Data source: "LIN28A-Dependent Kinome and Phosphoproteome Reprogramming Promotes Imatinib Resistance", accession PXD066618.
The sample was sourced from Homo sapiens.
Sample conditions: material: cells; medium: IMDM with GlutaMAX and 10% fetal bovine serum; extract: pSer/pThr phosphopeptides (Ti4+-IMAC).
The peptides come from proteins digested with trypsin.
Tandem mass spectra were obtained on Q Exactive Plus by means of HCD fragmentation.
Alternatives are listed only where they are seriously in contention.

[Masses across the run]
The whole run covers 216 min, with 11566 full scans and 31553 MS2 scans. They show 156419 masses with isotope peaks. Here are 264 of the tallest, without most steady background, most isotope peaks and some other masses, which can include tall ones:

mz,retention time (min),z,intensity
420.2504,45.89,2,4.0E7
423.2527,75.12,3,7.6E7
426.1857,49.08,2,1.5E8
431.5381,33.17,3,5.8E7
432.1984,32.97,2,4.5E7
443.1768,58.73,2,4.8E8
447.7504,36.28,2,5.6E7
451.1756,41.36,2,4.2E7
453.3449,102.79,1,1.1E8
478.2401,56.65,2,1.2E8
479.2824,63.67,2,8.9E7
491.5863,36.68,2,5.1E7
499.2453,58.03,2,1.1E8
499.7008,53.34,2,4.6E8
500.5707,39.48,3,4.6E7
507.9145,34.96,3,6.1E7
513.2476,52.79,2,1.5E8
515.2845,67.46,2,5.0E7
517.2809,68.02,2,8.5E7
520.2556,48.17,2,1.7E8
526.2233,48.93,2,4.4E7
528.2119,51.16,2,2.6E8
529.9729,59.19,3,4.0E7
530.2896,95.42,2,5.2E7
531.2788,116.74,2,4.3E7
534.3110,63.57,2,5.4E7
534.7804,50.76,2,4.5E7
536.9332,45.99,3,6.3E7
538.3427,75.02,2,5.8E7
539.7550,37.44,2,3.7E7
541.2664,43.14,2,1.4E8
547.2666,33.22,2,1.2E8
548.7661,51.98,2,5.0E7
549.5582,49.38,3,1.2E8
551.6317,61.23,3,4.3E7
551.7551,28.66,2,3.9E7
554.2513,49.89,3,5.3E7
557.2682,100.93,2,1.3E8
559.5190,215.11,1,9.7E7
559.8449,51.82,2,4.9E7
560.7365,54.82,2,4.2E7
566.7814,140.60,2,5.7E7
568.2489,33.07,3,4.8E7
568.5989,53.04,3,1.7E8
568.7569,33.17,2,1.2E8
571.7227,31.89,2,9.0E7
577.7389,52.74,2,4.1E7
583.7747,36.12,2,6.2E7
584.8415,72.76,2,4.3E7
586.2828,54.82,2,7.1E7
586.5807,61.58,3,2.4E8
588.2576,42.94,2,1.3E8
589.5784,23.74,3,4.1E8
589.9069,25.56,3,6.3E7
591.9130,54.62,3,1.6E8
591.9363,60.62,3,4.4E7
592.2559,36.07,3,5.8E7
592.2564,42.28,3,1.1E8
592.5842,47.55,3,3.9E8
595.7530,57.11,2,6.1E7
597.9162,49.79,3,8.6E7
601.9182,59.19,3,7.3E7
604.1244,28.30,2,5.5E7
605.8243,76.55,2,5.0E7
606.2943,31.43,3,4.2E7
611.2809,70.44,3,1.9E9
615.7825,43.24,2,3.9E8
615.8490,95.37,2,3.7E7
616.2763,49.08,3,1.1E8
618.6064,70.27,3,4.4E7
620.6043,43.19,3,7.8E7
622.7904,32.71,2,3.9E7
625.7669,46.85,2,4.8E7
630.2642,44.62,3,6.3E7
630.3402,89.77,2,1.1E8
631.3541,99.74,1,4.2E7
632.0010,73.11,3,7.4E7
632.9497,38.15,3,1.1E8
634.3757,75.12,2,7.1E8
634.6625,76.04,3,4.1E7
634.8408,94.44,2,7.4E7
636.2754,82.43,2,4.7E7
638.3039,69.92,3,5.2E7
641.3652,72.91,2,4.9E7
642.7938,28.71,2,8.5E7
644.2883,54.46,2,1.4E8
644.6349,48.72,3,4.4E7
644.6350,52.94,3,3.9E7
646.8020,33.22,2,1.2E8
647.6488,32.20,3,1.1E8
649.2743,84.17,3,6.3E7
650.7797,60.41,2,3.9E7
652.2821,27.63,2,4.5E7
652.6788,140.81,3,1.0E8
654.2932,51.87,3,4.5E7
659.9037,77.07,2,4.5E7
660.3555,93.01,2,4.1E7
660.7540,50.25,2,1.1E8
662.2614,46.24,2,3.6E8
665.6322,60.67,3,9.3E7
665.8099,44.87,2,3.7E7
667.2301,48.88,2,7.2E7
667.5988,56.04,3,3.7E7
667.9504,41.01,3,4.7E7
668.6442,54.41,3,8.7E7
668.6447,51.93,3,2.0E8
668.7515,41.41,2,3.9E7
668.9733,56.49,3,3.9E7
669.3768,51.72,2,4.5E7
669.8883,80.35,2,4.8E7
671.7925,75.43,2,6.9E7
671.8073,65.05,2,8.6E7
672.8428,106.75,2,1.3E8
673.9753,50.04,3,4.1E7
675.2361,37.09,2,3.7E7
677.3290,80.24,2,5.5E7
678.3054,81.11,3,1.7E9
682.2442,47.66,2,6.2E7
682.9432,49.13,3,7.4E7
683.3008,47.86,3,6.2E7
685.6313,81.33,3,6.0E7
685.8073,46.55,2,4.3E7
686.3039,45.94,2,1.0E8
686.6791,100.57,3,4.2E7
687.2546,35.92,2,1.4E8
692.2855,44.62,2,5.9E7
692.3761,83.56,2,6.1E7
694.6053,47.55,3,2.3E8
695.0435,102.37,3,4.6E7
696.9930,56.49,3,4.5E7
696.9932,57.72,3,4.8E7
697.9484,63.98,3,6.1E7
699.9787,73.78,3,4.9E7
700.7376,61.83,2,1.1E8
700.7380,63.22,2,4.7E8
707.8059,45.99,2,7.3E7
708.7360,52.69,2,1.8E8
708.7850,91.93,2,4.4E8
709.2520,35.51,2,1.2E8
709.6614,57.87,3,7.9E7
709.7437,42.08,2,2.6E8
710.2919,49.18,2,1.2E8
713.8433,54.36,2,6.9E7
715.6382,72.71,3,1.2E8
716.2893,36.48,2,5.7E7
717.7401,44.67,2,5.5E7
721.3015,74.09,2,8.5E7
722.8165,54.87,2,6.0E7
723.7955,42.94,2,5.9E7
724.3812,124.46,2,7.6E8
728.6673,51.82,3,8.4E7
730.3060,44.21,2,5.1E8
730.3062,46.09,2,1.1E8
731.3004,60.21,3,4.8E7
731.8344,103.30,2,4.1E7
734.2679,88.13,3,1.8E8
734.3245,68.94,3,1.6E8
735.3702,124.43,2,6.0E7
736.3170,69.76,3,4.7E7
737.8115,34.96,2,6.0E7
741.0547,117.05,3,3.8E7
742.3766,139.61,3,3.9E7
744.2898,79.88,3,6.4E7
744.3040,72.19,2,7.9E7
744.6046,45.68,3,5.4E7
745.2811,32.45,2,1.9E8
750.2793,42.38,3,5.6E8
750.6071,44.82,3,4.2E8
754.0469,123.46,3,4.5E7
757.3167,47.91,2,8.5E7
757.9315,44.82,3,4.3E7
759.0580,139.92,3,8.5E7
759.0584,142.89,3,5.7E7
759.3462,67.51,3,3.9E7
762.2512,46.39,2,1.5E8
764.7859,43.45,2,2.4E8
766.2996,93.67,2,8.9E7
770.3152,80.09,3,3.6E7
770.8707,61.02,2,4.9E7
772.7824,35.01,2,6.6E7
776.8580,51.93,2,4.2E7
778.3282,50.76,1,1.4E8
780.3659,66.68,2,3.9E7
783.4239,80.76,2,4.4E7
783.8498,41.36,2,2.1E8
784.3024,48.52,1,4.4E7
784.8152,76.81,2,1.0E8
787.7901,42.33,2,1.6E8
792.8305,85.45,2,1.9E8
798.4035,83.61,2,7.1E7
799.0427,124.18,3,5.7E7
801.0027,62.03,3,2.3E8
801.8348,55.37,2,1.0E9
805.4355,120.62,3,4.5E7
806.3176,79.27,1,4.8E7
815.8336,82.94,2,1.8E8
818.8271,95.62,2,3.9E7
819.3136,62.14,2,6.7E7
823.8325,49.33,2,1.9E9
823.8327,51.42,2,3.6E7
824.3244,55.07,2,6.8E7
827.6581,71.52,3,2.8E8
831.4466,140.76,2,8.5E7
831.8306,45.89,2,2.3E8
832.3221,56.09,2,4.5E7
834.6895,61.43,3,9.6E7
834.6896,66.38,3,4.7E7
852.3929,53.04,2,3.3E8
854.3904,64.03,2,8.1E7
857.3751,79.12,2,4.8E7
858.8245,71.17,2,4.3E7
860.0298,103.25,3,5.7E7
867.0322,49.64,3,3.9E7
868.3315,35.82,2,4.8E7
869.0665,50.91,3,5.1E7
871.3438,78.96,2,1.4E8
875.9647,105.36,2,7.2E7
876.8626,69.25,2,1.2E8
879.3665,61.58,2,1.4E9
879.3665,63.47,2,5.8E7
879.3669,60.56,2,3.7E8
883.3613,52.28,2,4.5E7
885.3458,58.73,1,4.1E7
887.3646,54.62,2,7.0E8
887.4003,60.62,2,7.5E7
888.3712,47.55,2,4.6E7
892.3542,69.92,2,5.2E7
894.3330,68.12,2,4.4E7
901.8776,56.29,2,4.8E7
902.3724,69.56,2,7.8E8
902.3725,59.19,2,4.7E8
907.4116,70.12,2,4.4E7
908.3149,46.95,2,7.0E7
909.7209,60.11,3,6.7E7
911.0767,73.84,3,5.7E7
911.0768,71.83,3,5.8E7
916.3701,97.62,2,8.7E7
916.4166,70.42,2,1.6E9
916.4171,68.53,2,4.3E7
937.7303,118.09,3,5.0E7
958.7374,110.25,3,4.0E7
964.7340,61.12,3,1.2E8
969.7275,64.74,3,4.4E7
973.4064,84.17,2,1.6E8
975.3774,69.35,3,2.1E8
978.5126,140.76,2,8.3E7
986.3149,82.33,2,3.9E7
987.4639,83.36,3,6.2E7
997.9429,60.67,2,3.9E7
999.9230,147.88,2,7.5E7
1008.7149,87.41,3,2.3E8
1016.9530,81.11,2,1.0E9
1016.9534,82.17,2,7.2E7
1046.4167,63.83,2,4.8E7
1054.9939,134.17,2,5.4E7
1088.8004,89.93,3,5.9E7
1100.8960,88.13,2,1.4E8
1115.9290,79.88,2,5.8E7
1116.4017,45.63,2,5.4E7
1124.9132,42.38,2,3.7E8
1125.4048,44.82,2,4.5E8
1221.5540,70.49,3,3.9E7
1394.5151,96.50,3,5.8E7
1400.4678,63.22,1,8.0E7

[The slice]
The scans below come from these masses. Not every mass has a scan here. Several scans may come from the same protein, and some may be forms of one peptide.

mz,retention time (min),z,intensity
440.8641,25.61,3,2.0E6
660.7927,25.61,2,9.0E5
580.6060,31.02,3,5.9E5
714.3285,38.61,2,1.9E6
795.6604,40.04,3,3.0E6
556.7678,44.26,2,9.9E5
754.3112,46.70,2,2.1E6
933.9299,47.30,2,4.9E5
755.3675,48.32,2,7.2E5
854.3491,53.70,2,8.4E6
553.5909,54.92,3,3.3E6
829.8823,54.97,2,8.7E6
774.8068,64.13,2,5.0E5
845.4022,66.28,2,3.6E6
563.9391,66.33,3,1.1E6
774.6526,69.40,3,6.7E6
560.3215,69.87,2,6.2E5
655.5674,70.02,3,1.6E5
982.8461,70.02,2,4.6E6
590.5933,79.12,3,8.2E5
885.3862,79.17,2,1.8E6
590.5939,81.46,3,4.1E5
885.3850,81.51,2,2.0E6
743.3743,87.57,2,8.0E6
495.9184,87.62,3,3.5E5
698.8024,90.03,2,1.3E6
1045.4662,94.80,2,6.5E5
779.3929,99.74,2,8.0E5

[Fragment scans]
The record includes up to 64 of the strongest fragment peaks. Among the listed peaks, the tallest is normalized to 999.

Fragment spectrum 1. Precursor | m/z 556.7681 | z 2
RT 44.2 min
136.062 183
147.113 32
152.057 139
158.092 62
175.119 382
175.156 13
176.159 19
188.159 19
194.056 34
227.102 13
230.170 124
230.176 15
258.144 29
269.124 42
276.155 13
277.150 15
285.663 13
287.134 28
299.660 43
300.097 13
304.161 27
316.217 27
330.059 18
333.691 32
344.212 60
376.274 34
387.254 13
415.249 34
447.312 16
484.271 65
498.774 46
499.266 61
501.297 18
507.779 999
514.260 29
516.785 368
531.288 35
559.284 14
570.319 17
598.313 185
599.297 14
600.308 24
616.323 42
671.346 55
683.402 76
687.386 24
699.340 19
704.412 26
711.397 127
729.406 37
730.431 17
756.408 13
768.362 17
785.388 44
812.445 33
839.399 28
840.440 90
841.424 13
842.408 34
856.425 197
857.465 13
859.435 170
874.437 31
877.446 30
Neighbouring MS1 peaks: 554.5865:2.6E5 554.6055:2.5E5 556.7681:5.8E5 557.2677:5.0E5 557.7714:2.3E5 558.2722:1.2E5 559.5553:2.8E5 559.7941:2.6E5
Leading candidate: [TMT6plex]-NAS[Phospho]NLER (secure, 99%)
Assigned peaks: 158.092 -> y1-NH3 | 175.119 -> y1 | 230.170 -> intact tag | 287.134 -> y2-NH3 | 304.161 -> y2 | 316.217 -> a1 | 344.212 -> b1 | 387.254 -> a2 | 415.249 -> b2 | 484.271 -> b3-H3PO4 | 507.779 -> p-H3PO4²⁺ | 514.260 -> y4-NH3 | 531.288 -> y4 | 598.313 -> b4-H3PO4 | 600.308 -> y5-H3PO4 | 671.346 -> y6-H3PO4 | 711.397 -> b5-H3PO4 | 840.440 -> b6-H3PO4

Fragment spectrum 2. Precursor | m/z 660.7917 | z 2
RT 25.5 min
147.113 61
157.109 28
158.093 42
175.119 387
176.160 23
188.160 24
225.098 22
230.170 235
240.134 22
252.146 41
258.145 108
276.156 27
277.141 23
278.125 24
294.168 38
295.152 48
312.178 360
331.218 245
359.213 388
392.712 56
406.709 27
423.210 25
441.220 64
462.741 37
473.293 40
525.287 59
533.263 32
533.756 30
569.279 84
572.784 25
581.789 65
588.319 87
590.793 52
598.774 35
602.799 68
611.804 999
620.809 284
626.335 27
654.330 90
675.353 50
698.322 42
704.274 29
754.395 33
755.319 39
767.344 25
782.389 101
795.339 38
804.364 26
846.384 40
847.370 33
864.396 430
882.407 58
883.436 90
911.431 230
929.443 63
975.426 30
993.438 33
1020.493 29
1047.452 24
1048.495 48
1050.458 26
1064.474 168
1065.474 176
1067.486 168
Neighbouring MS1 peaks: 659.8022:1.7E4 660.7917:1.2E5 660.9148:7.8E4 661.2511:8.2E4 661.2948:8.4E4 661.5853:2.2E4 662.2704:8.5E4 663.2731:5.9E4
Leading candidate: [TMT6plex]-EPS[Phospho]EQEHR (secure, 99%)
Assigned peaks: 157.109 -> y1-H2O | 158.093 -> y1-NH3 | 175.119 -> y1 | 230.170 -> intact tag | 294.168 -> y2-H2O | 295.152 -> y2-NH3 | 312.178 -> y2 | 331.218 -> a1 | 359.213 -> b1 | 423.210 -> y3-H2O | 441.220 -> y3 | 525.287 -> b3-H3PO4 | 569.279 -> y4 | 611.804 -> p-H3PO4²⁺ | 654.330 -> b4-H3PO4 | 698.322 -> y5 | 767.344 -> y6-H3PO4 | 782.389 -> b5-H3PO4 | 864.396 -> y7-H3PO4 | 911.431 -> b6-H3PO4 | 1048.495 -> b7-H3PO4

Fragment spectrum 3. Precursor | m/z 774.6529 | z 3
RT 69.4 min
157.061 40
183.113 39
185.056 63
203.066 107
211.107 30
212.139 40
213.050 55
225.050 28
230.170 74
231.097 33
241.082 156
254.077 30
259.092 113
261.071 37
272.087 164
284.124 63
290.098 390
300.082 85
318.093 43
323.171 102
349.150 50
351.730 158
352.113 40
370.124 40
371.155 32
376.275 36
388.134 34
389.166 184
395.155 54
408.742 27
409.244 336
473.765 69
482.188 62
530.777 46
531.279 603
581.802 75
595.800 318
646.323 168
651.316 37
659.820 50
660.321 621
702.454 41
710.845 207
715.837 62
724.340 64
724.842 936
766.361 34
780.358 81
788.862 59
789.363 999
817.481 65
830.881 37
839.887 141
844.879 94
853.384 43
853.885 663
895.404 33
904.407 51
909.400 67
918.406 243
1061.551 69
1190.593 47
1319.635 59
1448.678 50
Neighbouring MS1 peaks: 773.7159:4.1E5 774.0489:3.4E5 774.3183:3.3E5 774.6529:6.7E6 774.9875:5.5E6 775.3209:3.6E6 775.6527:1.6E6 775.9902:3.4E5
Leading candidate: [TMT6plex]-K[TMT6plex]DDEDEEEEEEVS[Phospho]DS (favoured, 70%); or [TMT6plex]-K[TMT6plex]DDEDEEEEEEVSDS[Phospho] (outside chance, 30%)
The peaks do not settle the modification site.
Assigned peaks, taking the likeliest candidate: 203.066 -> y2-H2O | 230.170 -> intact tag | 231.097 -> int(EE-CO) | 241.082 -> int(EE-H2O) | 259.092 -> int(EE) | 290.098 -> y3-H3PO4 | 351.730 -> b2²⁺ | 370.124 -> int(EEE-H2O) | 388.134 -> int(EEE) | 389.166 -> y4-H3PO4 | 409.244 -> b3²⁺ | 473.765 -> b4²⁺ | 531.279 -> b5²⁺ | 595.800 -> b6²⁺ | 651.316 -> b7-H2O²⁺ | 660.321 -> b7²⁺ | 702.454 -> b2 | 715.837 -> b8-H2O²⁺ | 724.842 -> b8²⁺ | 780.358 -> b9-H2O²⁺ | 789.363 -> b9²⁺ | 817.481 -> b3 | 844.879 -> b10-H2O²⁺ | 853.885 -> b10²⁺ | 909.400 -> b11-H2O²⁺ | 918.406 -> b11²⁺ | 1061.551 -> b5 | 1190.593 -> b6 | 1319.635 -> b7 | 1448.678 -> b8

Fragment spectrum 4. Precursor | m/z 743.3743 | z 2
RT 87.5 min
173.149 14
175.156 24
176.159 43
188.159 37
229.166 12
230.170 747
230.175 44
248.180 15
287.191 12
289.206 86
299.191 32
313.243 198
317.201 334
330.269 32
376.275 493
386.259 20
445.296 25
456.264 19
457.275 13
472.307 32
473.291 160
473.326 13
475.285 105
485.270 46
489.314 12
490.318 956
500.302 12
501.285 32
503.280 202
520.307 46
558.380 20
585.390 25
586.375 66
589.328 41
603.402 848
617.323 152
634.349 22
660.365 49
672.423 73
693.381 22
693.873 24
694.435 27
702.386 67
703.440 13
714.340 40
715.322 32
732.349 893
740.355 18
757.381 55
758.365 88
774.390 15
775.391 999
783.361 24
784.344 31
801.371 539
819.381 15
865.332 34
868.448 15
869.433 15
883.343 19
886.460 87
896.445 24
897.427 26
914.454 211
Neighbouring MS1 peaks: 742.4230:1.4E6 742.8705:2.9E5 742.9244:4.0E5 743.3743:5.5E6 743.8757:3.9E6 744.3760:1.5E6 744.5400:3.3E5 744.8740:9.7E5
Leading candidate: [TMT6plex]-SWNDC[Trioxidation]LNK[TMT6plex] (probable, 90%)
Assigned peaks: 230.170 -> intact tag | 289.206 -> a1 | 317.201 -> b1 | 376.275 -> y1 | 472.307 -> y2-H2O | 473.291 -> y2-NH3 | 475.285 -> a2 | 485.270 -> b2-H2O | 490.318 -> y2 | 503.280 -> b2 | 585.390 -> y3-H2O | 586.375 -> y3-NH3 | 589.328 -> a3 | 603.402 -> y3 | 617.323 -> b3 | 714.340 -> b4-H2O | 715.322 -> b4-NH3 | 732.349 -> b4 | 865.332 -> b5-H2O | 883.343 -> b5

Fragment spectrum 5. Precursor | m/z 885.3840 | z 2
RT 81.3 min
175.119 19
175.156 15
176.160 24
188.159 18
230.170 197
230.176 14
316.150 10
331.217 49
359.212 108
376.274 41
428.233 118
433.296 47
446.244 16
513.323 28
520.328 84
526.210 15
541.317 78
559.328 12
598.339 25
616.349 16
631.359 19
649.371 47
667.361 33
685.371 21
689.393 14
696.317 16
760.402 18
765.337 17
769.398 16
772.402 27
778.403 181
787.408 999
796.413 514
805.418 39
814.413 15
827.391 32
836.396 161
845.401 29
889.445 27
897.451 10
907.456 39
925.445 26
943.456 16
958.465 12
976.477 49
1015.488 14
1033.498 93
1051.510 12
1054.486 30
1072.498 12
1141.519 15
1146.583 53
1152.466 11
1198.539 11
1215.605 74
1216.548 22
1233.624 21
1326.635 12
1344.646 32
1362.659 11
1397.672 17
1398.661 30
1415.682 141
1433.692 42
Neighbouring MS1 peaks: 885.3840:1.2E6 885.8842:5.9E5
Leading candidate: [TMT6plex]-ES[Phospho]LGS[Phospho]EEESGK[TMT6plex] (probable, 95%)
Assigned peaks: 230.170 -> intact tag | 331.217 -> a1 | 359.212 -> b1 | 376.274 -> y1 | 428.233 -> b2-H3PO4 | 433.296 -> y2 | 520.328 -> y3 | 526.210 -> b2 | 541.317 -> b3-H3PO4 | 598.339 -> b4-H3PO4 | 631.359 -> y4-H2O | 649.371 -> y4 | 696.317 -> b4 | 760.402 -> y5-H2O | 765.337 -> b5-H3PO4 | 836.396 -> p-H3PO4²⁺ | 889.445 -> y6-H2O | 907.456 -> y6 | 976.477 -> y7-H3PO4 | 1033.498 -> y8-H3PO4 | 1146.583 -> y9-H3PO4 | 1152.466 -> b8-H3PO4

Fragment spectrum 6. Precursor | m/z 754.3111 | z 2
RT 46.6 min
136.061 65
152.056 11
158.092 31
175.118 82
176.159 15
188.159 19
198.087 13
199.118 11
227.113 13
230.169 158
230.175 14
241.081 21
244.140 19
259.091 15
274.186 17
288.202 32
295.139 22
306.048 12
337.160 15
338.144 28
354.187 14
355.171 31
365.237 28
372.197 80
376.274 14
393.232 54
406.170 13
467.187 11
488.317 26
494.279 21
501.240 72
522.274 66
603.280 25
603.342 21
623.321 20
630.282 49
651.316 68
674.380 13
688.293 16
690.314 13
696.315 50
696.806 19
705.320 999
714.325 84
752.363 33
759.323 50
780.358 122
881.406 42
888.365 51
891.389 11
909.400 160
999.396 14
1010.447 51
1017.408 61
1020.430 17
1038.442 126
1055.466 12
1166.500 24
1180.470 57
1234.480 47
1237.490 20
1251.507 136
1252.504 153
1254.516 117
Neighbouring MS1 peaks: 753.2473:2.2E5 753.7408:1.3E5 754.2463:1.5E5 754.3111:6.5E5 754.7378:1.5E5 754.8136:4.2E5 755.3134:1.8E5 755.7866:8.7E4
Leading candidate: [TMT6plex]-YEEEEEQS[Phospho]R (secure, 99%)
Assigned peaks: 158.092 -> y1-NH3 | 175.118 -> y1 | 230.169 -> intact tag | 241.081 -> int(EE-H2O) | 244.140 -> y2-H3PO4 | 259.091 -> int(EE) | 365.237 -> a1 | 372.197 -> y3-H3PO4 | 393.232 -> b1 | 494.279 -> a2 | 501.240 -> y4-H3PO4 | 522.274 -> b2 | 623.321 -> a3 | 630.282 -> y5-H3PO4 | 651.316 -> b3 | 705.320 -> p-H3PO4²⁺ | 752.363 -> a4 | 759.323 -> y6-H3PO4 | 780.358 -> b4 | 881.406 -> a5 | 888.365 -> y7-H3PO4 | 891.389 -> b5-H2O | 909.400 -> b5 | 1010.447 -> a6 | 1017.408 -> y8-H3PO4 | 1020.430 -> b6-H2O | 1038.442 -> b6 | 1166.500 -> b7

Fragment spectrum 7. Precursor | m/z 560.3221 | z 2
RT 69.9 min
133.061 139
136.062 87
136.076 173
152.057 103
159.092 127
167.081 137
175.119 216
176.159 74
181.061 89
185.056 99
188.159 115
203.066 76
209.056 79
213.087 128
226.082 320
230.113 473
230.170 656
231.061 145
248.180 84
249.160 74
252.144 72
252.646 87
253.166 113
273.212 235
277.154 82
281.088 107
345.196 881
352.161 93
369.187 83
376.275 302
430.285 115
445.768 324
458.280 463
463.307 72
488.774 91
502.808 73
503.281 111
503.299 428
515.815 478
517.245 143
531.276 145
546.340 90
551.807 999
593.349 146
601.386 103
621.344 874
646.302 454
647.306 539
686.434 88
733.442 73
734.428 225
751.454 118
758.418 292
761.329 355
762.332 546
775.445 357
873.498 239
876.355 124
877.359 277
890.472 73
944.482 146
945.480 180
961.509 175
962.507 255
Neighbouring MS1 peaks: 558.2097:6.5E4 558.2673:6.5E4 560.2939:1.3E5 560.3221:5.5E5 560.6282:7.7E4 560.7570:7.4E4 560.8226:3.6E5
Leading candidate: [TMT6plex]-DLYIRPN (secure, 99%)
Assigned peaks: 133.061 -> y1 | 136.076 -> imm. Y | 213.087 -> y2-NH3 | 230.113 -> y2 | 230.170 -> intact tag | 249.160 -> int(LY-CO) | 277.154 -> int(LY) | 345.196 -> b1 | 369.187 -> y3-NH3 | 430.285 -> a2 | 445.768 -> b5²⁺ | 458.280 -> b2 | 546.340 -> int(LYIR) | 551.807 -> p-NH3²⁺ | 593.349 -> a3 | 621.344 -> b3 | 734.428 -> b4 | 758.418 -> y6-NH3 | 775.445 -> y6 | 873.498 -> b5-NH3

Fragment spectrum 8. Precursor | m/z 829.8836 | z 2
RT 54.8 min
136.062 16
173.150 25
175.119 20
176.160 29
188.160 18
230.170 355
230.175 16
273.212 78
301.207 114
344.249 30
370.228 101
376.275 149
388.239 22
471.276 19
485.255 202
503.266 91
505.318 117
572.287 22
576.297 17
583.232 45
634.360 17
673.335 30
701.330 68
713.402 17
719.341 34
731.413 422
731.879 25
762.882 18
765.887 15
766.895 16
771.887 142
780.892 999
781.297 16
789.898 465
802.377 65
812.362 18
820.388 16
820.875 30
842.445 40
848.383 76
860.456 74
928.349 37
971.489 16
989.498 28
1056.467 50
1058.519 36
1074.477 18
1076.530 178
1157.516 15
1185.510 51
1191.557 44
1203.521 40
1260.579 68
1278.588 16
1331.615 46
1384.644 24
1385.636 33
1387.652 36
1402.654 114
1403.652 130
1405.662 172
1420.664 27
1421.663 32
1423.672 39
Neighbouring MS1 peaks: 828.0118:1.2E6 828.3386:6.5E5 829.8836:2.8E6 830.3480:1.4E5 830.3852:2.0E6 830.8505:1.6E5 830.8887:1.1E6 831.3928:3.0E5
Leading candidate: [TMT6plex]-AS[Phospho]DSEEPEEK[TMT6plex] (secure, 99%)
Assigned peaks: 230.170 -> intact tag | 273.212 -> a1 | 301.207 -> b1 | 370.228 -> b2-H3PO4 | 376.275 -> y1 | 485.255 -> b3-H3PO4 | 505.318 -> y2 | 572.287 -> b4-H3PO4 | 583.232 -> b3 | 634.360 -> y3 | 701.330 -> b5-H3PO4 | 713.402 -> y4-H2O | 731.413 -> y4 | 780.892 -> p-H3PO4²⁺ | 781.297 -> b5-H2O | 820.875 -> p-H2O²⁺ | 842.445 -> y5-H2O | 860.456 -> y5 | 928.349 -> b6 | 971.489 -> y6-H2O | 989.498 -> y6 | 1056.467 -> b8-H3PO4 | 1058.519 -> y7-H2O | 1076.530 -> y7 | 1185.510 -> b9-H3PO4 | 1191.557 -> y8 | 1260.579 -> y9-H3PO4

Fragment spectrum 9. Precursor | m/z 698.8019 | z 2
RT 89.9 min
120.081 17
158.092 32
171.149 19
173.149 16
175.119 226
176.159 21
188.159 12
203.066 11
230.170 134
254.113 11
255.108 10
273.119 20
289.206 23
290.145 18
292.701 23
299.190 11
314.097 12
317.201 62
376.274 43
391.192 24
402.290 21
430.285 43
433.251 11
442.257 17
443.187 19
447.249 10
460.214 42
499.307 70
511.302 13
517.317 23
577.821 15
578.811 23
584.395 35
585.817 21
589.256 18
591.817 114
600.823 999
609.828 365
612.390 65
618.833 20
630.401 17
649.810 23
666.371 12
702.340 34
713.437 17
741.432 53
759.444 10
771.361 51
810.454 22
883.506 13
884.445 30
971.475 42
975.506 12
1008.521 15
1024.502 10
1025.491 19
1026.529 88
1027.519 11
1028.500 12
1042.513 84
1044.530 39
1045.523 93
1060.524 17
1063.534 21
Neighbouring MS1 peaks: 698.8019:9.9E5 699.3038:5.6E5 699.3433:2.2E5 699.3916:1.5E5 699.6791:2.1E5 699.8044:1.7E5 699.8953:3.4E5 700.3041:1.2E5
Leading candidate: [TMT6plex]-SLS[Phospho]LES[Phospho]TDR (probable, 95%)
Assigned peaks: 158.092 -> y1-NH3 | 175.119 -> y1 | 230.170 -> intact tag | 273.119 -> y2-NH3 | 289.206 -> a1 | 290.145 -> y2 | 317.201 -> b1 | 391.192 -> y3 | 402.290 -> a2 | 430.285 -> b2 | 460.214 -> y4-H3PO4 | 499.307 -> b3-H3PO4 | 589.256 -> y5-H3PO4 | 612.390 -> b4-H3PO4 | 649.810 -> p-H3PO4²⁺ | 702.340 -> y6-H3PO4 | 741.432 -> b5-H3PO4

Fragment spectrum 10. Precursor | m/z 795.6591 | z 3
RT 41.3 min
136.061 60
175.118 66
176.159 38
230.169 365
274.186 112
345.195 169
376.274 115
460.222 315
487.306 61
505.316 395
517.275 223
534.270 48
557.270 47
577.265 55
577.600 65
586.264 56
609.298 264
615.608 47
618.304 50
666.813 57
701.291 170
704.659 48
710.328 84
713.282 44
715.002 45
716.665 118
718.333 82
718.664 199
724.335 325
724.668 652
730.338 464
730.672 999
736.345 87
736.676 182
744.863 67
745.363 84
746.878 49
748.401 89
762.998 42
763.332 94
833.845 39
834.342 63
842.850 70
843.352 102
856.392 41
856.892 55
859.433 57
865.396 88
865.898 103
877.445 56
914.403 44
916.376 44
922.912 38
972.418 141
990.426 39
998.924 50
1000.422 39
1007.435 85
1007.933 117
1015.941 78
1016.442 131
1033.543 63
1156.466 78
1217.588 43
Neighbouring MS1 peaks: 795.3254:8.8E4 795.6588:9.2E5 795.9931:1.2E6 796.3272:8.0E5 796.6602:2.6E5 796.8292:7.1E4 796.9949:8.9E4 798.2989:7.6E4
Leading candidate: [TMT6plex]-DDGS[Phospho]DRDS[Phospho]DREQDEK[TMT6plex] (secure, 99%)
Assigned peaks: 230.169 -> intact tag | 345.195 -> b1 | 376.274 -> y1 | 460.222 -> b2 | 487.306 -> y2-H2O | 505.316 -> y2 | 517.275 -> y6²⁺ | 586.264 -> b4-H3PO4 | 609.298 -> y8-H3PO4²⁺ | 666.813 -> y9-H3PO4²⁺ | 701.291 -> b5-H3PO4 | 744.863 -> y10-H3PO4²⁺ | 745.363 -> y10-H3PO4²⁺ M+1 | 748.401 -> y4 | 762.998 -> p-H3PO4³⁺ | 763.332 -> p-H3PO4³⁺ M+1 | 842.850 -> y11-NH3²⁺ | 843.352 -> y11-NH3²⁺ M+1 | 859.433 -> y5-H2O | 877.445 -> y5 | 972.418 -> b7-H3PO4 | 1033.543 -> y6 | 1217.588 -> y8-H3PO4

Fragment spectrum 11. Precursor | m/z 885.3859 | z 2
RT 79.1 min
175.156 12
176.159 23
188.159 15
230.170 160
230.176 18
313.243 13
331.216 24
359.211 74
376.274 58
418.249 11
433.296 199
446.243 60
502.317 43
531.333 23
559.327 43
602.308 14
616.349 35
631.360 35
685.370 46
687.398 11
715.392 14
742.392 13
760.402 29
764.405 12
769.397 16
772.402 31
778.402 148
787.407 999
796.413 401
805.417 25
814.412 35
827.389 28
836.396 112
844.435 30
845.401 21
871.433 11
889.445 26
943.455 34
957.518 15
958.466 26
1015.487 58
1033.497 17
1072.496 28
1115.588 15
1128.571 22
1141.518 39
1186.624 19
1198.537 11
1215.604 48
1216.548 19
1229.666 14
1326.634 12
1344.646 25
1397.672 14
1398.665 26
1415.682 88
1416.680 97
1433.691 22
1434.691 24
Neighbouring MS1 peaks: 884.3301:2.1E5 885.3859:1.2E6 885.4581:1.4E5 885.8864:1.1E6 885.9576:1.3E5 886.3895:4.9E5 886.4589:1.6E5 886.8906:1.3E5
Same precursor as scan 5, but 2 min earlier. A modification may sit on another residue here, which would move the fragments between the two sites. The peaks in common include scan 5's b1, y1 and y2.
Leading candidate: [TMT6plex]-ESLGS[Phospho]EEES[Phospho]GK[TMT6plex] (secure, 99%)
Assigned peaks: 230.170 -> intact tag | 331.216 -> a1 | 359.211 -> b1 | 376.274 -> y1 | 418.249 -> a2 | 433.296 -> y2 | 446.243 -> b2 | 502.317 -> y3-H3PO4 | 531.333 -> a3 | 559.327 -> b3 | 616.349 -> b4 | 631.360 -> y4-H3PO4 | 685.370 -> b5-H3PO4 | 760.402 -> y5-H3PO4 | 814.412 -> b6-H3PO4 | 836.396 -> p-H3PO4²⁺ | 889.445 -> y6-H3PO4 | 943.455 -> b7-H3PO4 | 1072.496 -> b8-H3PO4

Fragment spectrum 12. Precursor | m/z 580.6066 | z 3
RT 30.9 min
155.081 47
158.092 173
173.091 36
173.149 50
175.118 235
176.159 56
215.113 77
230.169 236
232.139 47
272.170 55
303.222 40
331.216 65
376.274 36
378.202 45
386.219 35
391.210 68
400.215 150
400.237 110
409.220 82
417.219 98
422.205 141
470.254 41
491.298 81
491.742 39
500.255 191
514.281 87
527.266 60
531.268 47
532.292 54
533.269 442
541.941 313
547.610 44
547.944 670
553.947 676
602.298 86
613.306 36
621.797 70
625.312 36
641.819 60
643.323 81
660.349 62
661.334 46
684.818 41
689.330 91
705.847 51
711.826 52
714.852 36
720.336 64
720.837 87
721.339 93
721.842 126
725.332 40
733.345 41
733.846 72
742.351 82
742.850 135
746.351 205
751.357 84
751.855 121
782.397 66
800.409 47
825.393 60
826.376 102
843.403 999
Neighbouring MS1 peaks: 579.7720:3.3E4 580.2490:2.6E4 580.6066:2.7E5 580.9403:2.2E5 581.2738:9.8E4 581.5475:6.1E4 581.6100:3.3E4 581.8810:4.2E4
Leading candidate: [TMT6plex]-TS[Phospho]NERPGSGQGQGR (probable, 95%)
Assigned peaks: 155.081 -> int(PG) | 158.092 -> y1-NH3 | 175.118 -> y1 | 215.113 -> y2-NH3 | 230.169 -> intact tag | 232.139 -> y2 | 303.222 -> a1 | 331.216 -> b1 | 400.215 -> b5-H3PO4²⁺ | 400.237 -> b2-H3PO4 | 417.219 -> y4 | 422.205 -> y9²⁺ | 491.742 -> y10-NH3²⁺ | 500.255 -> y10²⁺ | 514.281 -> b3-H3PO4 | 547.944 -> p-H3PO4³⁺ | 602.298 -> y6 | 613.306 -> b10-H3PO4²⁺ | 621.797 -> y12²⁺ | 641.819 -> b11-H3PO4²⁺ | 643.323 -> b4-H3PO4 | 689.330 -> y7 | 705.847 -> b12-H3PO4²⁺ | 746.351 -> y8 | 825.393 -> y9-H2O | 826.376 -> y9-NH3 | 843.403 -> y9

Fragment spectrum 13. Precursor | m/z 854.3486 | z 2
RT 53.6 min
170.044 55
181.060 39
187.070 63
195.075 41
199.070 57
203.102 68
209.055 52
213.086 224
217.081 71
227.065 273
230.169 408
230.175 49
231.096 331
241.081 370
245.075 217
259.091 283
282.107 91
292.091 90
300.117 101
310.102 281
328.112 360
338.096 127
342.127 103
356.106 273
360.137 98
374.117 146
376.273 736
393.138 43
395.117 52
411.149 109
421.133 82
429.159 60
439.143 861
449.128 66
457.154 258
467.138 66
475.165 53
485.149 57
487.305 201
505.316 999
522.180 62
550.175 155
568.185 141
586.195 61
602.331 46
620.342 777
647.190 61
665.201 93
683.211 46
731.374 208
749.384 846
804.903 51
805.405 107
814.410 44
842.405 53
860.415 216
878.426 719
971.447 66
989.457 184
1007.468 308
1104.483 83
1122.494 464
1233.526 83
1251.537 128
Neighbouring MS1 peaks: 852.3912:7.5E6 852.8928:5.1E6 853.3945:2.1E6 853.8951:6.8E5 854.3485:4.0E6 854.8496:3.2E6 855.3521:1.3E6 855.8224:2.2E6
Leading candidate: [TMT6plex]-HS[Phospho]S[Phospho]EEEDEK[TMT6plex] (probable, 95%)
Assigned peaks: 217.081 -> int(ED-CO) | 227.065 -> int(ED-H2O) | 230.169 -> intact tag | 231.096 -> int(EE-CO) | 241.081 -> int(EE-H2O) | 245.075 -> int(ED) | 259.091 -> int(EE) | 356.106 -> int(EED-H2O) | 374.117 -> int(EED) | 376.273 -> y1 | 487.305 -> y2-H2O | 505.316 -> y2 | 602.331 -> y3-H2O | 620.342 -> y3 | 683.211 -> b3-H2O | 731.374 -> y4-H2O | 749.384 -> y4 | 860.415 -> y5-H2O | 878.426 -> y5 | 989.457 -> y6-H2O | 1007.468 -> y6

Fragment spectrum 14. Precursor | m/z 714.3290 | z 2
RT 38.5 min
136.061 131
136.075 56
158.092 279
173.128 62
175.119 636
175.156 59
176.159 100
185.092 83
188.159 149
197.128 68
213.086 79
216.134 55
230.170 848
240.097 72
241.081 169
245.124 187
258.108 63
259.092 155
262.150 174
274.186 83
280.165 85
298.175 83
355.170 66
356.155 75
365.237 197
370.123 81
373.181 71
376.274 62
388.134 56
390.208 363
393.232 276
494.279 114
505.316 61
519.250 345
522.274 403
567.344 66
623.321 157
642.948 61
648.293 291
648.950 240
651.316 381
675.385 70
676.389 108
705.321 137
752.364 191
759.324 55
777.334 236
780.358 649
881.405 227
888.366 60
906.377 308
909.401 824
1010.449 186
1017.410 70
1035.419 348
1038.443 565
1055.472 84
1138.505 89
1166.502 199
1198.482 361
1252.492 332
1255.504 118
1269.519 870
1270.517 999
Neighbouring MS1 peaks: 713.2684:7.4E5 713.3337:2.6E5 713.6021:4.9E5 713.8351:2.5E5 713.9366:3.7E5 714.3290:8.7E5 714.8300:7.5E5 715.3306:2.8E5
Compared with scan 6, the neutral mass is about 79.96 Da lighter. The peaks in common include that scan's b1, b2, b3, b4, b5, b6, b7 and y1.
Leading candidate: [TMT6plex]-YEEEEEQSR (secure, 99%)
Assigned peaks: 136.075 -> imm. Y | 158.092 -> y1-NH3 | 175.119 -> y1 | 230.170 -> intact tag | 240.097 -> int(EQ-H2O) | 241.081 -> int(EE-H2O) | 245.124 -> y2-NH3 | 258.108 -> int(EQ) | 259.092 -> int(EE) | 262.150 -> y2 | 365.237 -> a1 | 370.123 -> int(EEE-H2O) | 373.181 -> y3-NH3 | 388.134 -> int(EEE) | 390.208 -> y3 | 393.232 -> b1 | 494.279 -> a2 | 519.250 -> y4 | 522.274 -> b2 | 623.321 -> a3 | 648.293 -> y5 | 651.316 -> b3 | 705.321 -> p-H2O²⁺ | 752.364 -> a4 | 759.324 -> y6-H2O | 777.334 -> y6 | 780.358 -> b4 | 881.405 -> a5 | 888.366 -> y7-H2O | 906.377 -> y7 | 909.401 -> b5 | 1010.449 -> a6 | 1017.410 -> y8-H2O | 1035.419 -> y8 | 1038.443 -> b6 | 1138.505 -> a7 | 1166.502 -> b7

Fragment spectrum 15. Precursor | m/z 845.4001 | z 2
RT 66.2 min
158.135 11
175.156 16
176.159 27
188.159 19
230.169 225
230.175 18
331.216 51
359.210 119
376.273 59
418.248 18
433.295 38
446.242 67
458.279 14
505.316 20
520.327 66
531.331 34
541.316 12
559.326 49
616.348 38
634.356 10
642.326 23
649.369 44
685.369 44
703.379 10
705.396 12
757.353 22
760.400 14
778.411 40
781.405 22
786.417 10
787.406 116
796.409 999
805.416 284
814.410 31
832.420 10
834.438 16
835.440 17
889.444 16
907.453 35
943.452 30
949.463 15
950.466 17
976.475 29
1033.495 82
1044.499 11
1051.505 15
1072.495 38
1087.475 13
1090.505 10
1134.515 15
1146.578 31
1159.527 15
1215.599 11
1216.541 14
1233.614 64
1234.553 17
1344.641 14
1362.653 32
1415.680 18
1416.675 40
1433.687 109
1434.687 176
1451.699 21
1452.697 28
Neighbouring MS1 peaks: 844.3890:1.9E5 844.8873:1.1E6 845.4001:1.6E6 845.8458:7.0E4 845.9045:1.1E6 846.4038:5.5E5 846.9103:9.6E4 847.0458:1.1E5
Compared with scan 5, this peptide measures about 79.97 Da lighter. Shared peaks include that scan's b1, y1, y2, y3, y4 and y6. Moved by the same mass: that scan's b2 to 446.242, b4 to 616.348.
Leading candidate: [TMT6plex]-ESLGS[Phospho]EEESGK[TMT6plex] (secure, 99%)
Assigned peaks: 230.169 -> intact tag | 331.216 -> a1 | 359.210 -> b1 | 376.273 -> y1 | 418.248 -> a2 | 433.295 -> y2 | 446.242 -> b2 | 520.327 -> y3 | 531.331 -> a3 | 541.316 -> b3-H2O | 559.326 -> b3 | 616.348 -> b4 | 649.369 -> y4 | 685.369 -> b5-H3PO4 | 760.400 -> y5-H2O | 778.411 -> y5 | 796.409 -> p-H3PO4²⁺ | 814.410 -> b6-H3PO4 | 889.444 -> y6-H2O | 907.453 -> y6 | 943.452 -> b7-H3PO4 | 976.475 -> y7-H3PO4 | 1033.495 -> y8-H3PO4 | 1072.495 -> b8-H3PO4 | 1146.578 -> y9-H3PO4 | 1159.527 -> b9-H3PO4 | 1216.541 -> b10-H3PO4 | 1233.614 -> y10-H3PO4

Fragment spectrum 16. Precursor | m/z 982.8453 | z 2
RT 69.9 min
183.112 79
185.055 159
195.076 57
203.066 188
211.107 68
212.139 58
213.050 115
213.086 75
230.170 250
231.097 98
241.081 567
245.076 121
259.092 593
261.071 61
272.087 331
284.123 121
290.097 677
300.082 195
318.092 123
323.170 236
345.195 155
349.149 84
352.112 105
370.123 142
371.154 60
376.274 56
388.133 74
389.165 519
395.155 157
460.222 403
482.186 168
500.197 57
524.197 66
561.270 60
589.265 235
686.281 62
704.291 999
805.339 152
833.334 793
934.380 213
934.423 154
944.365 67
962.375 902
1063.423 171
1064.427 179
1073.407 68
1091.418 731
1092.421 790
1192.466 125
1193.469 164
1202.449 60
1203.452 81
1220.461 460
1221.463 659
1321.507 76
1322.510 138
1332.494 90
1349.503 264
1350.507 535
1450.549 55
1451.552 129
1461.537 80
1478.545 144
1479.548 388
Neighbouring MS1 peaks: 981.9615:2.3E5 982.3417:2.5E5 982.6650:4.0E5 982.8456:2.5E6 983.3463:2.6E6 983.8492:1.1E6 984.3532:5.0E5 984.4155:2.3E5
Leading candidate: [TMT6plex]-DDEDEEEEEEVS[Phospho]DS (secure, 98%)
Assigned peaks: 203.066 -> y2-H2O | 230.170 -> intact tag | 231.097 -> int(EE-CO) | 241.081 -> int(EE-H2O) | 245.076 -> int(DE) | 259.092 -> int(EE) | 290.097 -> y3-H3PO4 | 345.195 -> b1 | 370.123 -> int(EEE-H2O) | 388.133 -> int(EEE) | 389.165 -> y4-H3PO4 | 460.222 -> b2 | 561.270 -> a3 | 589.265 -> b3 | 686.281 -> b4-H2O | 704.291 -> b4 | 805.339 -> a5 | 833.334 -> b5 | 934.380 -> a6 | 944.365 -> b6-H2O | 962.375 -> b6 | 1063.423 -> a7 | 1064.427 -> a7 M+1 | 1073.407 -> b7-H2O | 1091.418 -> b7 | 1092.421 -> b7 M+1 | 1192.466 -> a8 | 1193.469 -> a8 M+1 | 1202.449 -> b8-H2O | 1203.452 -> b8-H2O M+1 | 1220.461 -> b8 | 1221.463 -> b8 M+1 | 1321.507 -> a9 | 1349.503 -> b9 | 1450.549 -> a10 | 1478.545 -> b10

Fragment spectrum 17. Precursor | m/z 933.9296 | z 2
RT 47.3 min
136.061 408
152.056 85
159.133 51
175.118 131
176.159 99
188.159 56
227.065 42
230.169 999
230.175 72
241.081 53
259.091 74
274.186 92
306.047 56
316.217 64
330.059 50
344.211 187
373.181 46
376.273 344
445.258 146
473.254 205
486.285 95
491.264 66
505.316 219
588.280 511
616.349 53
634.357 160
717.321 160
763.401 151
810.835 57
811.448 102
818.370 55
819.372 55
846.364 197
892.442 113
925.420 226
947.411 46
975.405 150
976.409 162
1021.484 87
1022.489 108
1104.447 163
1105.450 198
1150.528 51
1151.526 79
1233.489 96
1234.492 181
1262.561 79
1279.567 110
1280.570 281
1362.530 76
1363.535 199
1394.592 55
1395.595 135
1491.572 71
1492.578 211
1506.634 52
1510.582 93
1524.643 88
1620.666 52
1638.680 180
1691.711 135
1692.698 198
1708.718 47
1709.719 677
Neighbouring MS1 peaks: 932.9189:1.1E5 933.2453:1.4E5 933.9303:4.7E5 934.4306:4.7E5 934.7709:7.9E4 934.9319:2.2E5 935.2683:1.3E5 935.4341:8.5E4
Leading candidate: [TMT6plex]-NEDEEEEEEEK[TMT6plex] (secure, 99%)
Assigned peaks: 230.169 -> intact tag | 316.217 -> a1 | 344.211 -> b1 | 376.273 -> y1 | 445.258 -> a2 | 473.254 -> b2 | 505.316 -> y2 | 588.280 -> b3 | 616.349 -> y3-H2O | 634.357 -> y3 | 717.321 -> b4 | 763.401 -> y4 | 818.370 -> a5 | 819.372 -> a5 M+1 | 846.364 -> b5 | 892.442 -> y5 | 947.411 -> a6 | 975.405 -> b6 | 976.409 -> b6 M+1 | 1021.484 -> y6 | 1022.489 -> y6 M+1 | 1104.447 -> b7 | 1105.450 -> b7 M+1 | 1150.528 -> y7 | 1233.489 -> b8 | 1279.567 -> y8 | 1362.530 -> b9 | 1394.592 -> y9 | 1491.572 -> b10

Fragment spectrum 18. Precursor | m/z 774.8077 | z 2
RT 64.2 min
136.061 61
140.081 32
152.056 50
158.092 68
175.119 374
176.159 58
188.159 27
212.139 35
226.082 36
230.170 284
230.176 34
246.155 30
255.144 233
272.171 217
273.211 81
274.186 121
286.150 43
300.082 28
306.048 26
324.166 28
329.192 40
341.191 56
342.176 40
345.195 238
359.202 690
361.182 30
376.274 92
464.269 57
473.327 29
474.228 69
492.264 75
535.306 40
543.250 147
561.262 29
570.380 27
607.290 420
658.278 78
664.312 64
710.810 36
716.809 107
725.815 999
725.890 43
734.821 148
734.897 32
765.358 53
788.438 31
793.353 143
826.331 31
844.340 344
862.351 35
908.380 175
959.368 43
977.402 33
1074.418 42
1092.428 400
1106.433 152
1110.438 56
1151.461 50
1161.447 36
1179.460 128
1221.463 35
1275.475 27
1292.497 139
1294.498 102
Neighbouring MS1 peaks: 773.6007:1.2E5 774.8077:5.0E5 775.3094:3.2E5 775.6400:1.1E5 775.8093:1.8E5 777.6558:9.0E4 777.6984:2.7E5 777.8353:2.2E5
Leading candidate: [TMT6plex]-DFDGEDS[Phospho]DSPR (secure, 99%)
Assigned peaks: 158.092 -> y1-NH3 | 175.119 -> y1 | 230.170 -> intact tag | 255.144 -> y2-NH3 | 272.171 -> y2 | 341.191 -> y3-H2O | 342.176 -> y3-NH3 | 345.195 -> b1 | 359.202 -> y3 | 464.269 -> a2 | 474.228 -> y4 | 492.264 -> b2 | 543.250 -> y5-H3PO4 | 607.290 -> b3 | 658.278 -> y6-H3PO4 | 664.312 -> b4 | 725.815 -> p-H3PO4²⁺ | 765.358 -> a5 | 793.353 -> b5 | 844.340 -> y8-H3PO4 | 908.380 -> b6 | 959.368 -> y9-H3PO4 | 977.402 -> b7-H3PO4 | 1092.428 -> b8-H3PO4 | 1106.433 -> y10-H3PO4 | 1179.460 -> b9-H3PO4

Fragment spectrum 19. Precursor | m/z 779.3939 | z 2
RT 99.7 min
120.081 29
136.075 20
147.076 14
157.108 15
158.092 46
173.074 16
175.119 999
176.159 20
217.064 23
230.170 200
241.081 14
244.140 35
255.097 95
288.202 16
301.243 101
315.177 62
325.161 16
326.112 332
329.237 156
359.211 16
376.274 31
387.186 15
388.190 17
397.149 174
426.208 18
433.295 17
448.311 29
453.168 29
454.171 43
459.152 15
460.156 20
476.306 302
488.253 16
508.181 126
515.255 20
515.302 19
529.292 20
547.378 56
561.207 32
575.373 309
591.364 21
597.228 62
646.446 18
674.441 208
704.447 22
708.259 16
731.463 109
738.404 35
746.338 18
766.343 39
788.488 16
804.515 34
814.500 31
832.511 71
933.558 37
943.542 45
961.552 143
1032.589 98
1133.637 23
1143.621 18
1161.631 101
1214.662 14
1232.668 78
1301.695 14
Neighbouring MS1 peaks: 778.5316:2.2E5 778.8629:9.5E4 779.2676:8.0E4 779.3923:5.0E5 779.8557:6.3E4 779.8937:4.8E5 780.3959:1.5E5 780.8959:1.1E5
Leading candidate: [TMT6plex]-VFVVGTEAEAC[Trioxidation]R (probable, 90%)
Assigned peaks: 120.081 -> imm. F | 157.108 -> y1-H2O | 158.092 -> y1-NH3 | 175.119 -> y1 | 230.170 -> intact tag | 301.243 -> a1 | 326.112 -> y2 | 329.237 -> b1 | 387.186 -> int(VGTE) | 397.149 -> y3 | 448.311 -> a2 | 476.306 -> b2 | 508.181 -> y4-H2O | 547.378 -> a3 | 575.373 -> b3 | 597.228 -> y5 | 646.446 -> a4 | 674.441 -> b4 | 708.259 -> y6-H2O | 731.463 -> b5 | 804.515 -> a6 | 814.500 -> b6-H2O | 832.511 -> b6 | 933.558 -> a7 | 943.542 -> b7-H2O | 961.552 -> b7 | 1032.589 -> b8 | 1133.637 -> a9 | 1143.621 -> b9-H2O | 1161.631 -> b9 | 1214.662 -> b10-H2O | 1232.668 -> b10

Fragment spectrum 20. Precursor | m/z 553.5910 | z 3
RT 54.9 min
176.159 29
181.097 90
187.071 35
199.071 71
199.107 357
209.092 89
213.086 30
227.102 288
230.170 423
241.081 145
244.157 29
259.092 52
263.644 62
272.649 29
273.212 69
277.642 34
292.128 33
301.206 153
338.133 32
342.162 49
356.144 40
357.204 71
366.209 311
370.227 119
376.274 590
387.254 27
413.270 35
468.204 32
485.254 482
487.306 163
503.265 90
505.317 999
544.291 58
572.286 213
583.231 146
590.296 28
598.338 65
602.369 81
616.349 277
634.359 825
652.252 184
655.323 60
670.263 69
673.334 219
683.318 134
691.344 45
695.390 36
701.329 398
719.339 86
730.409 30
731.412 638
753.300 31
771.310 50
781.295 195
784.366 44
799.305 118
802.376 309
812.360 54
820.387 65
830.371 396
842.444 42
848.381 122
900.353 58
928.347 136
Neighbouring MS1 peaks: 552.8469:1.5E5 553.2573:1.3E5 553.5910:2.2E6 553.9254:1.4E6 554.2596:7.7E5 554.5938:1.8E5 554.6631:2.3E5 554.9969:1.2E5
Same neutral mass as scan 8, at another charge and at about the same time. Shared peaks include that scan's b1, b3, b6, y1, y2, y3 and y4.
Leading candidate: [TMT6plex]-AS[Phospho]DSEEPEEK[TMT6plex] (secure, 99%)
Assigned peaks: 199.107 -> int(EP-CO) | 209.092 -> int(EP-H2O) | 227.102 -> int(EP) | 230.170 -> intact tag | 241.081 -> int(EE-H2O) | 244.157 -> y2-H2O²⁺ | 259.092 -> int(EE) | 273.212 -> a1 | 301.206 -> b1 | 338.133 -> int(EEP-H2O) | 356.144 -> int(EEP) | 357.204 -> y4-H2O²⁺ | 366.209 -> y4²⁺ | 370.227 -> b2-H3PO4 | 376.274 -> y1 | 468.204 -> b2 | 485.254 -> b3-H3PO4 | 487.306 -> y2-H2O | 505.317 -> y2 | 572.286 -> b4-H3PO4 | 583.231 -> b3 | 616.349 -> y3-H2O | 634.359 -> y3 | 652.252 -> b4-H2O | 670.263 -> b4 | 701.329 -> b5-H3PO4 | 731.412 -> y4 | 771.310 -> a5 | 781.295 -> b5-H2O | 799.305 -> b5 | 830.371 -> b6-H3PO4 | 842.444 -> y5-H2O | 900.353 -> a6 | 928.347 -> b6

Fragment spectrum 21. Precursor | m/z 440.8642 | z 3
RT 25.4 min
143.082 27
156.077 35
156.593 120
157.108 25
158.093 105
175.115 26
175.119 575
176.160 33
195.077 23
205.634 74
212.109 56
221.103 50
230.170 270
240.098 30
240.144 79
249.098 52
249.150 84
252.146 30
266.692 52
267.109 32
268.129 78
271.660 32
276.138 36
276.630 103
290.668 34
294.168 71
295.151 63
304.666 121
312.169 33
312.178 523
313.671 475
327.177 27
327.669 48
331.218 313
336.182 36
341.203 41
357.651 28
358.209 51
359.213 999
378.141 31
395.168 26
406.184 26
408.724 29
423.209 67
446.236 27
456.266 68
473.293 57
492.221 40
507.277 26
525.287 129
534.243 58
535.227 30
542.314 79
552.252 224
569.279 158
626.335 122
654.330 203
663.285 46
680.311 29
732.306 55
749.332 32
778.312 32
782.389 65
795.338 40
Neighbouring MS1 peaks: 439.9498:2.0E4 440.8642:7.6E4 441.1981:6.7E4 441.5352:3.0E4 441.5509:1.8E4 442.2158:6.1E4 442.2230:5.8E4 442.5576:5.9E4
Same neutral mass as scan 2, at another charge and at about the same time. Shared peaks include scan 2's b1, y1, y2 and y4.
Leading candidate: [TMT6plex]-EPS[Phospho]EQEHR (secure, 99%)
Assigned peaks: 156.593 -> y2²⁺ | 157.108 -> y1-H2O | 158.093 -> y1-NH3 | 175.119 -> y1 | 212.109 -> y3-H2O²⁺ | 230.170 -> intact tag | 249.098 -> int(EH-H2O) | 267.109 -> int(EH) | 276.138 -> y4-H2O²⁺ | 276.630 -> y4-NH3²⁺ | 294.168 -> y2-H2O | 295.151 -> y2-NH3 | 312.178 -> y2 | 331.218 -> a1 | 359.213 -> b1 | 395.168 -> int(QEH) | 423.209 -> y3-H2O | 456.266 -> b2 | 525.287 -> b3-H3PO4 | 552.252 -> y4-NH3 | 569.279 -> y4 | 654.330 -> b4-H3PO4 | 680.311 -> y5-H2O | 782.389 -> b5-H3PO4

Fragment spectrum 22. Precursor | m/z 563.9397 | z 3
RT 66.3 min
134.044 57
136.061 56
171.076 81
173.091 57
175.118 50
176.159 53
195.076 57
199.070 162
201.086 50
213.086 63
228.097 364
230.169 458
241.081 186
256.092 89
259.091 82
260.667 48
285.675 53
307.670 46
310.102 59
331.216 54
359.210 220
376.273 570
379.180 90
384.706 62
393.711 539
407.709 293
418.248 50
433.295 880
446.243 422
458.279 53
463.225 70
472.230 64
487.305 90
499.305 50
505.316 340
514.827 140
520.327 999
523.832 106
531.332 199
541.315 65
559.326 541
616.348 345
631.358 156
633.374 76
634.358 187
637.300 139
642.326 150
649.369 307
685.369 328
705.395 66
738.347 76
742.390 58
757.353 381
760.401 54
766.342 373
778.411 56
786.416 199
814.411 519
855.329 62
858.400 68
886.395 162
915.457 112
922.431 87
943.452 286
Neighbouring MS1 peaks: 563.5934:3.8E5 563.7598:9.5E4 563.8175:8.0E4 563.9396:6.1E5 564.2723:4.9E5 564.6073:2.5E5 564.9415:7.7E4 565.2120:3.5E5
Same neutral mass as scan 15, in a different charge state and at about the same time. The peaks in common include that scan's b2, b3, b4, y1, y2, y3, y4 and y5.
Leading candidate: [TMT6plex]-ESLGS[Phospho]EEESGK[TMT6plex] (secure, 99%)
Assigned peaks: 230.169 -> intact tag | 241.081 -> int(EE-H2O) | 259.091 -> int(EE) | 260.667 -> y3²⁺ | 331.216 -> a1 | 359.210 -> b1 | 376.273 -> y1 | 418.248 -> a2 | 433.295 -> y2 | 446.243 -> b2 | 520.327 -> y3 | 531.332 -> a3 | 541.315 -> b3-H2O | 559.326 -> b3 | 616.348 -> b4 | 631.358 -> y4-H2O | 649.369 -> y4 | 685.369 -> b5-H3PO4 | 760.401 -> y5-H2O | 778.411 -> y5 | 814.411 -> b6-H3PO4 | 943.452 -> b7-H3PO4

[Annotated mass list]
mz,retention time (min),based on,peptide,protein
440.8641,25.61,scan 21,[TMT6plex]-EPS[Phospho]EQEHR,SNIP1
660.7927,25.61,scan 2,[TMT6plex]-EPS[Phospho]EQEHR,SNIP1
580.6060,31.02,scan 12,[TMT6plex]-TS[Phospho]NERPGSGQGQGR,SNIP1
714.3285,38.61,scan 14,[TMT6plex]-YEEEEEQSR,SUPT16H
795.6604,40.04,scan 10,[TMT6plex]-DDGS[Phospho]DRDS[Phospho]DREQDEK[TMT6plex],SEC63
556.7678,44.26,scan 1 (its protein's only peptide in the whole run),[TMT6plex]-NAS[Phospho]NLER,LUZP1 (rests on one peptide)
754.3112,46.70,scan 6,[TMT6plex]-YEEEEEQS[Phospho]R,SUPT16H
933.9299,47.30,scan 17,[TMT6plex]-NEDEEEEEEEK[TMT6plex],SUPT16H
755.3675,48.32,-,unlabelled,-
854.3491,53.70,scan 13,[TMT6plex]-HS[Phospho]S[Phospho]EEEDEK[TMT6plex],ERCC5
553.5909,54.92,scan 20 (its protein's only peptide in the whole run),[TMT6plex]-AS[Phospho]DSEEPEEK[TMT6plex],LNPK (rests on one peptide)
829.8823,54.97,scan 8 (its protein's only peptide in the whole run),[TMT6plex]-AS[Phospho]DSEEPEEK[TMT6plex],LNPK (rests on one peptide)
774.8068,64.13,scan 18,[TMT6plex]-DFDGEDS[Phospho]DSPR,CDC42BPA
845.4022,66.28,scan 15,[TMT6plex]-ESLGS[Phospho]EEESGK[TMT6plex],SUPT16H
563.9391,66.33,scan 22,[TMT6plex]-ESLGS[Phospho]EEESGK[TMT6plex],SUPT16H
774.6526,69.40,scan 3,[TMT6plex]-K[TMT6plex]DDEDEEEEEEVS[Phospho]DS (site uncertain),SNIP1
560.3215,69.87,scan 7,[TMT6plex]-DLYIRPN,SUPT16H
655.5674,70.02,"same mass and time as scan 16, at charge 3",[TMT6plex]-DDEDEEEEEEVS[Phospho]DS,SNIP1
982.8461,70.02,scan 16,[TMT6plex]-DDEDEEEEEEVS[Phospho]DS,SNIP1
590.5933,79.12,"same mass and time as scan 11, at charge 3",[TMT6plex]-ESLGS[Phospho]EEES[Phospho]GK[TMT6plex],SUPT16H
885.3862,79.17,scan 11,[TMT6plex]-ESLGS[Phospho]EEES[Phospho]GK[TMT6plex],SUPT16H
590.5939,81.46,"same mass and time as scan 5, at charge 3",[TMT6plex]-ES[Phospho]LGS[Phospho]EEESGK[TMT6plex],SUPT16H
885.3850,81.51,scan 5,[TMT6plex]-ES[Phospho]LGS[Phospho]EEESGK[TMT6plex],SUPT16H
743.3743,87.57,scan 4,[TMT6plex]-SWNDC[Trioxidation]LNK[TMT6plex],SUPT16H
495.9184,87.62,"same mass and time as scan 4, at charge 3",[TMT6plex]-SWNDC[Trioxidation]LNK[TMT6plex],SUPT16H
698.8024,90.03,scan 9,[TMT6plex]-SLS[Phospho]LES[Phospho]TDR,CDC42BPA
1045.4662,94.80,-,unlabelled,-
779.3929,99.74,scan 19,[TMT6plex]-VFVVGTEAEAC[Trioxidation]R,SCAF1

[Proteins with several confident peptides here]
- Scans 2, 3, 12, 16 and 21: 4 peptides of Smad nuclear-interacting protein 1 (SNIP1, Q8TAD8). These scans cover residues 126-133, 152-165 and 382-396 of its 396 residues.
- Scans 4, 5, 6, 7, 11, 14, 15, 17 and 22: 5 peptides of FACT complex subunit SPT16 (SUPT16H, Q9Y5B9). These scans cover residues 149-156, 434-444, 664-670, 978-988 and 1006-1014 of its 1047 residues.
- Scans 9 and 18: 2 peptides of Serine/threonine-protein kinase MRCK alpha (CDC42BPA, Q5VT25). These scans cover residues 1685-1695 and 1719-1727 of its 1732 residues.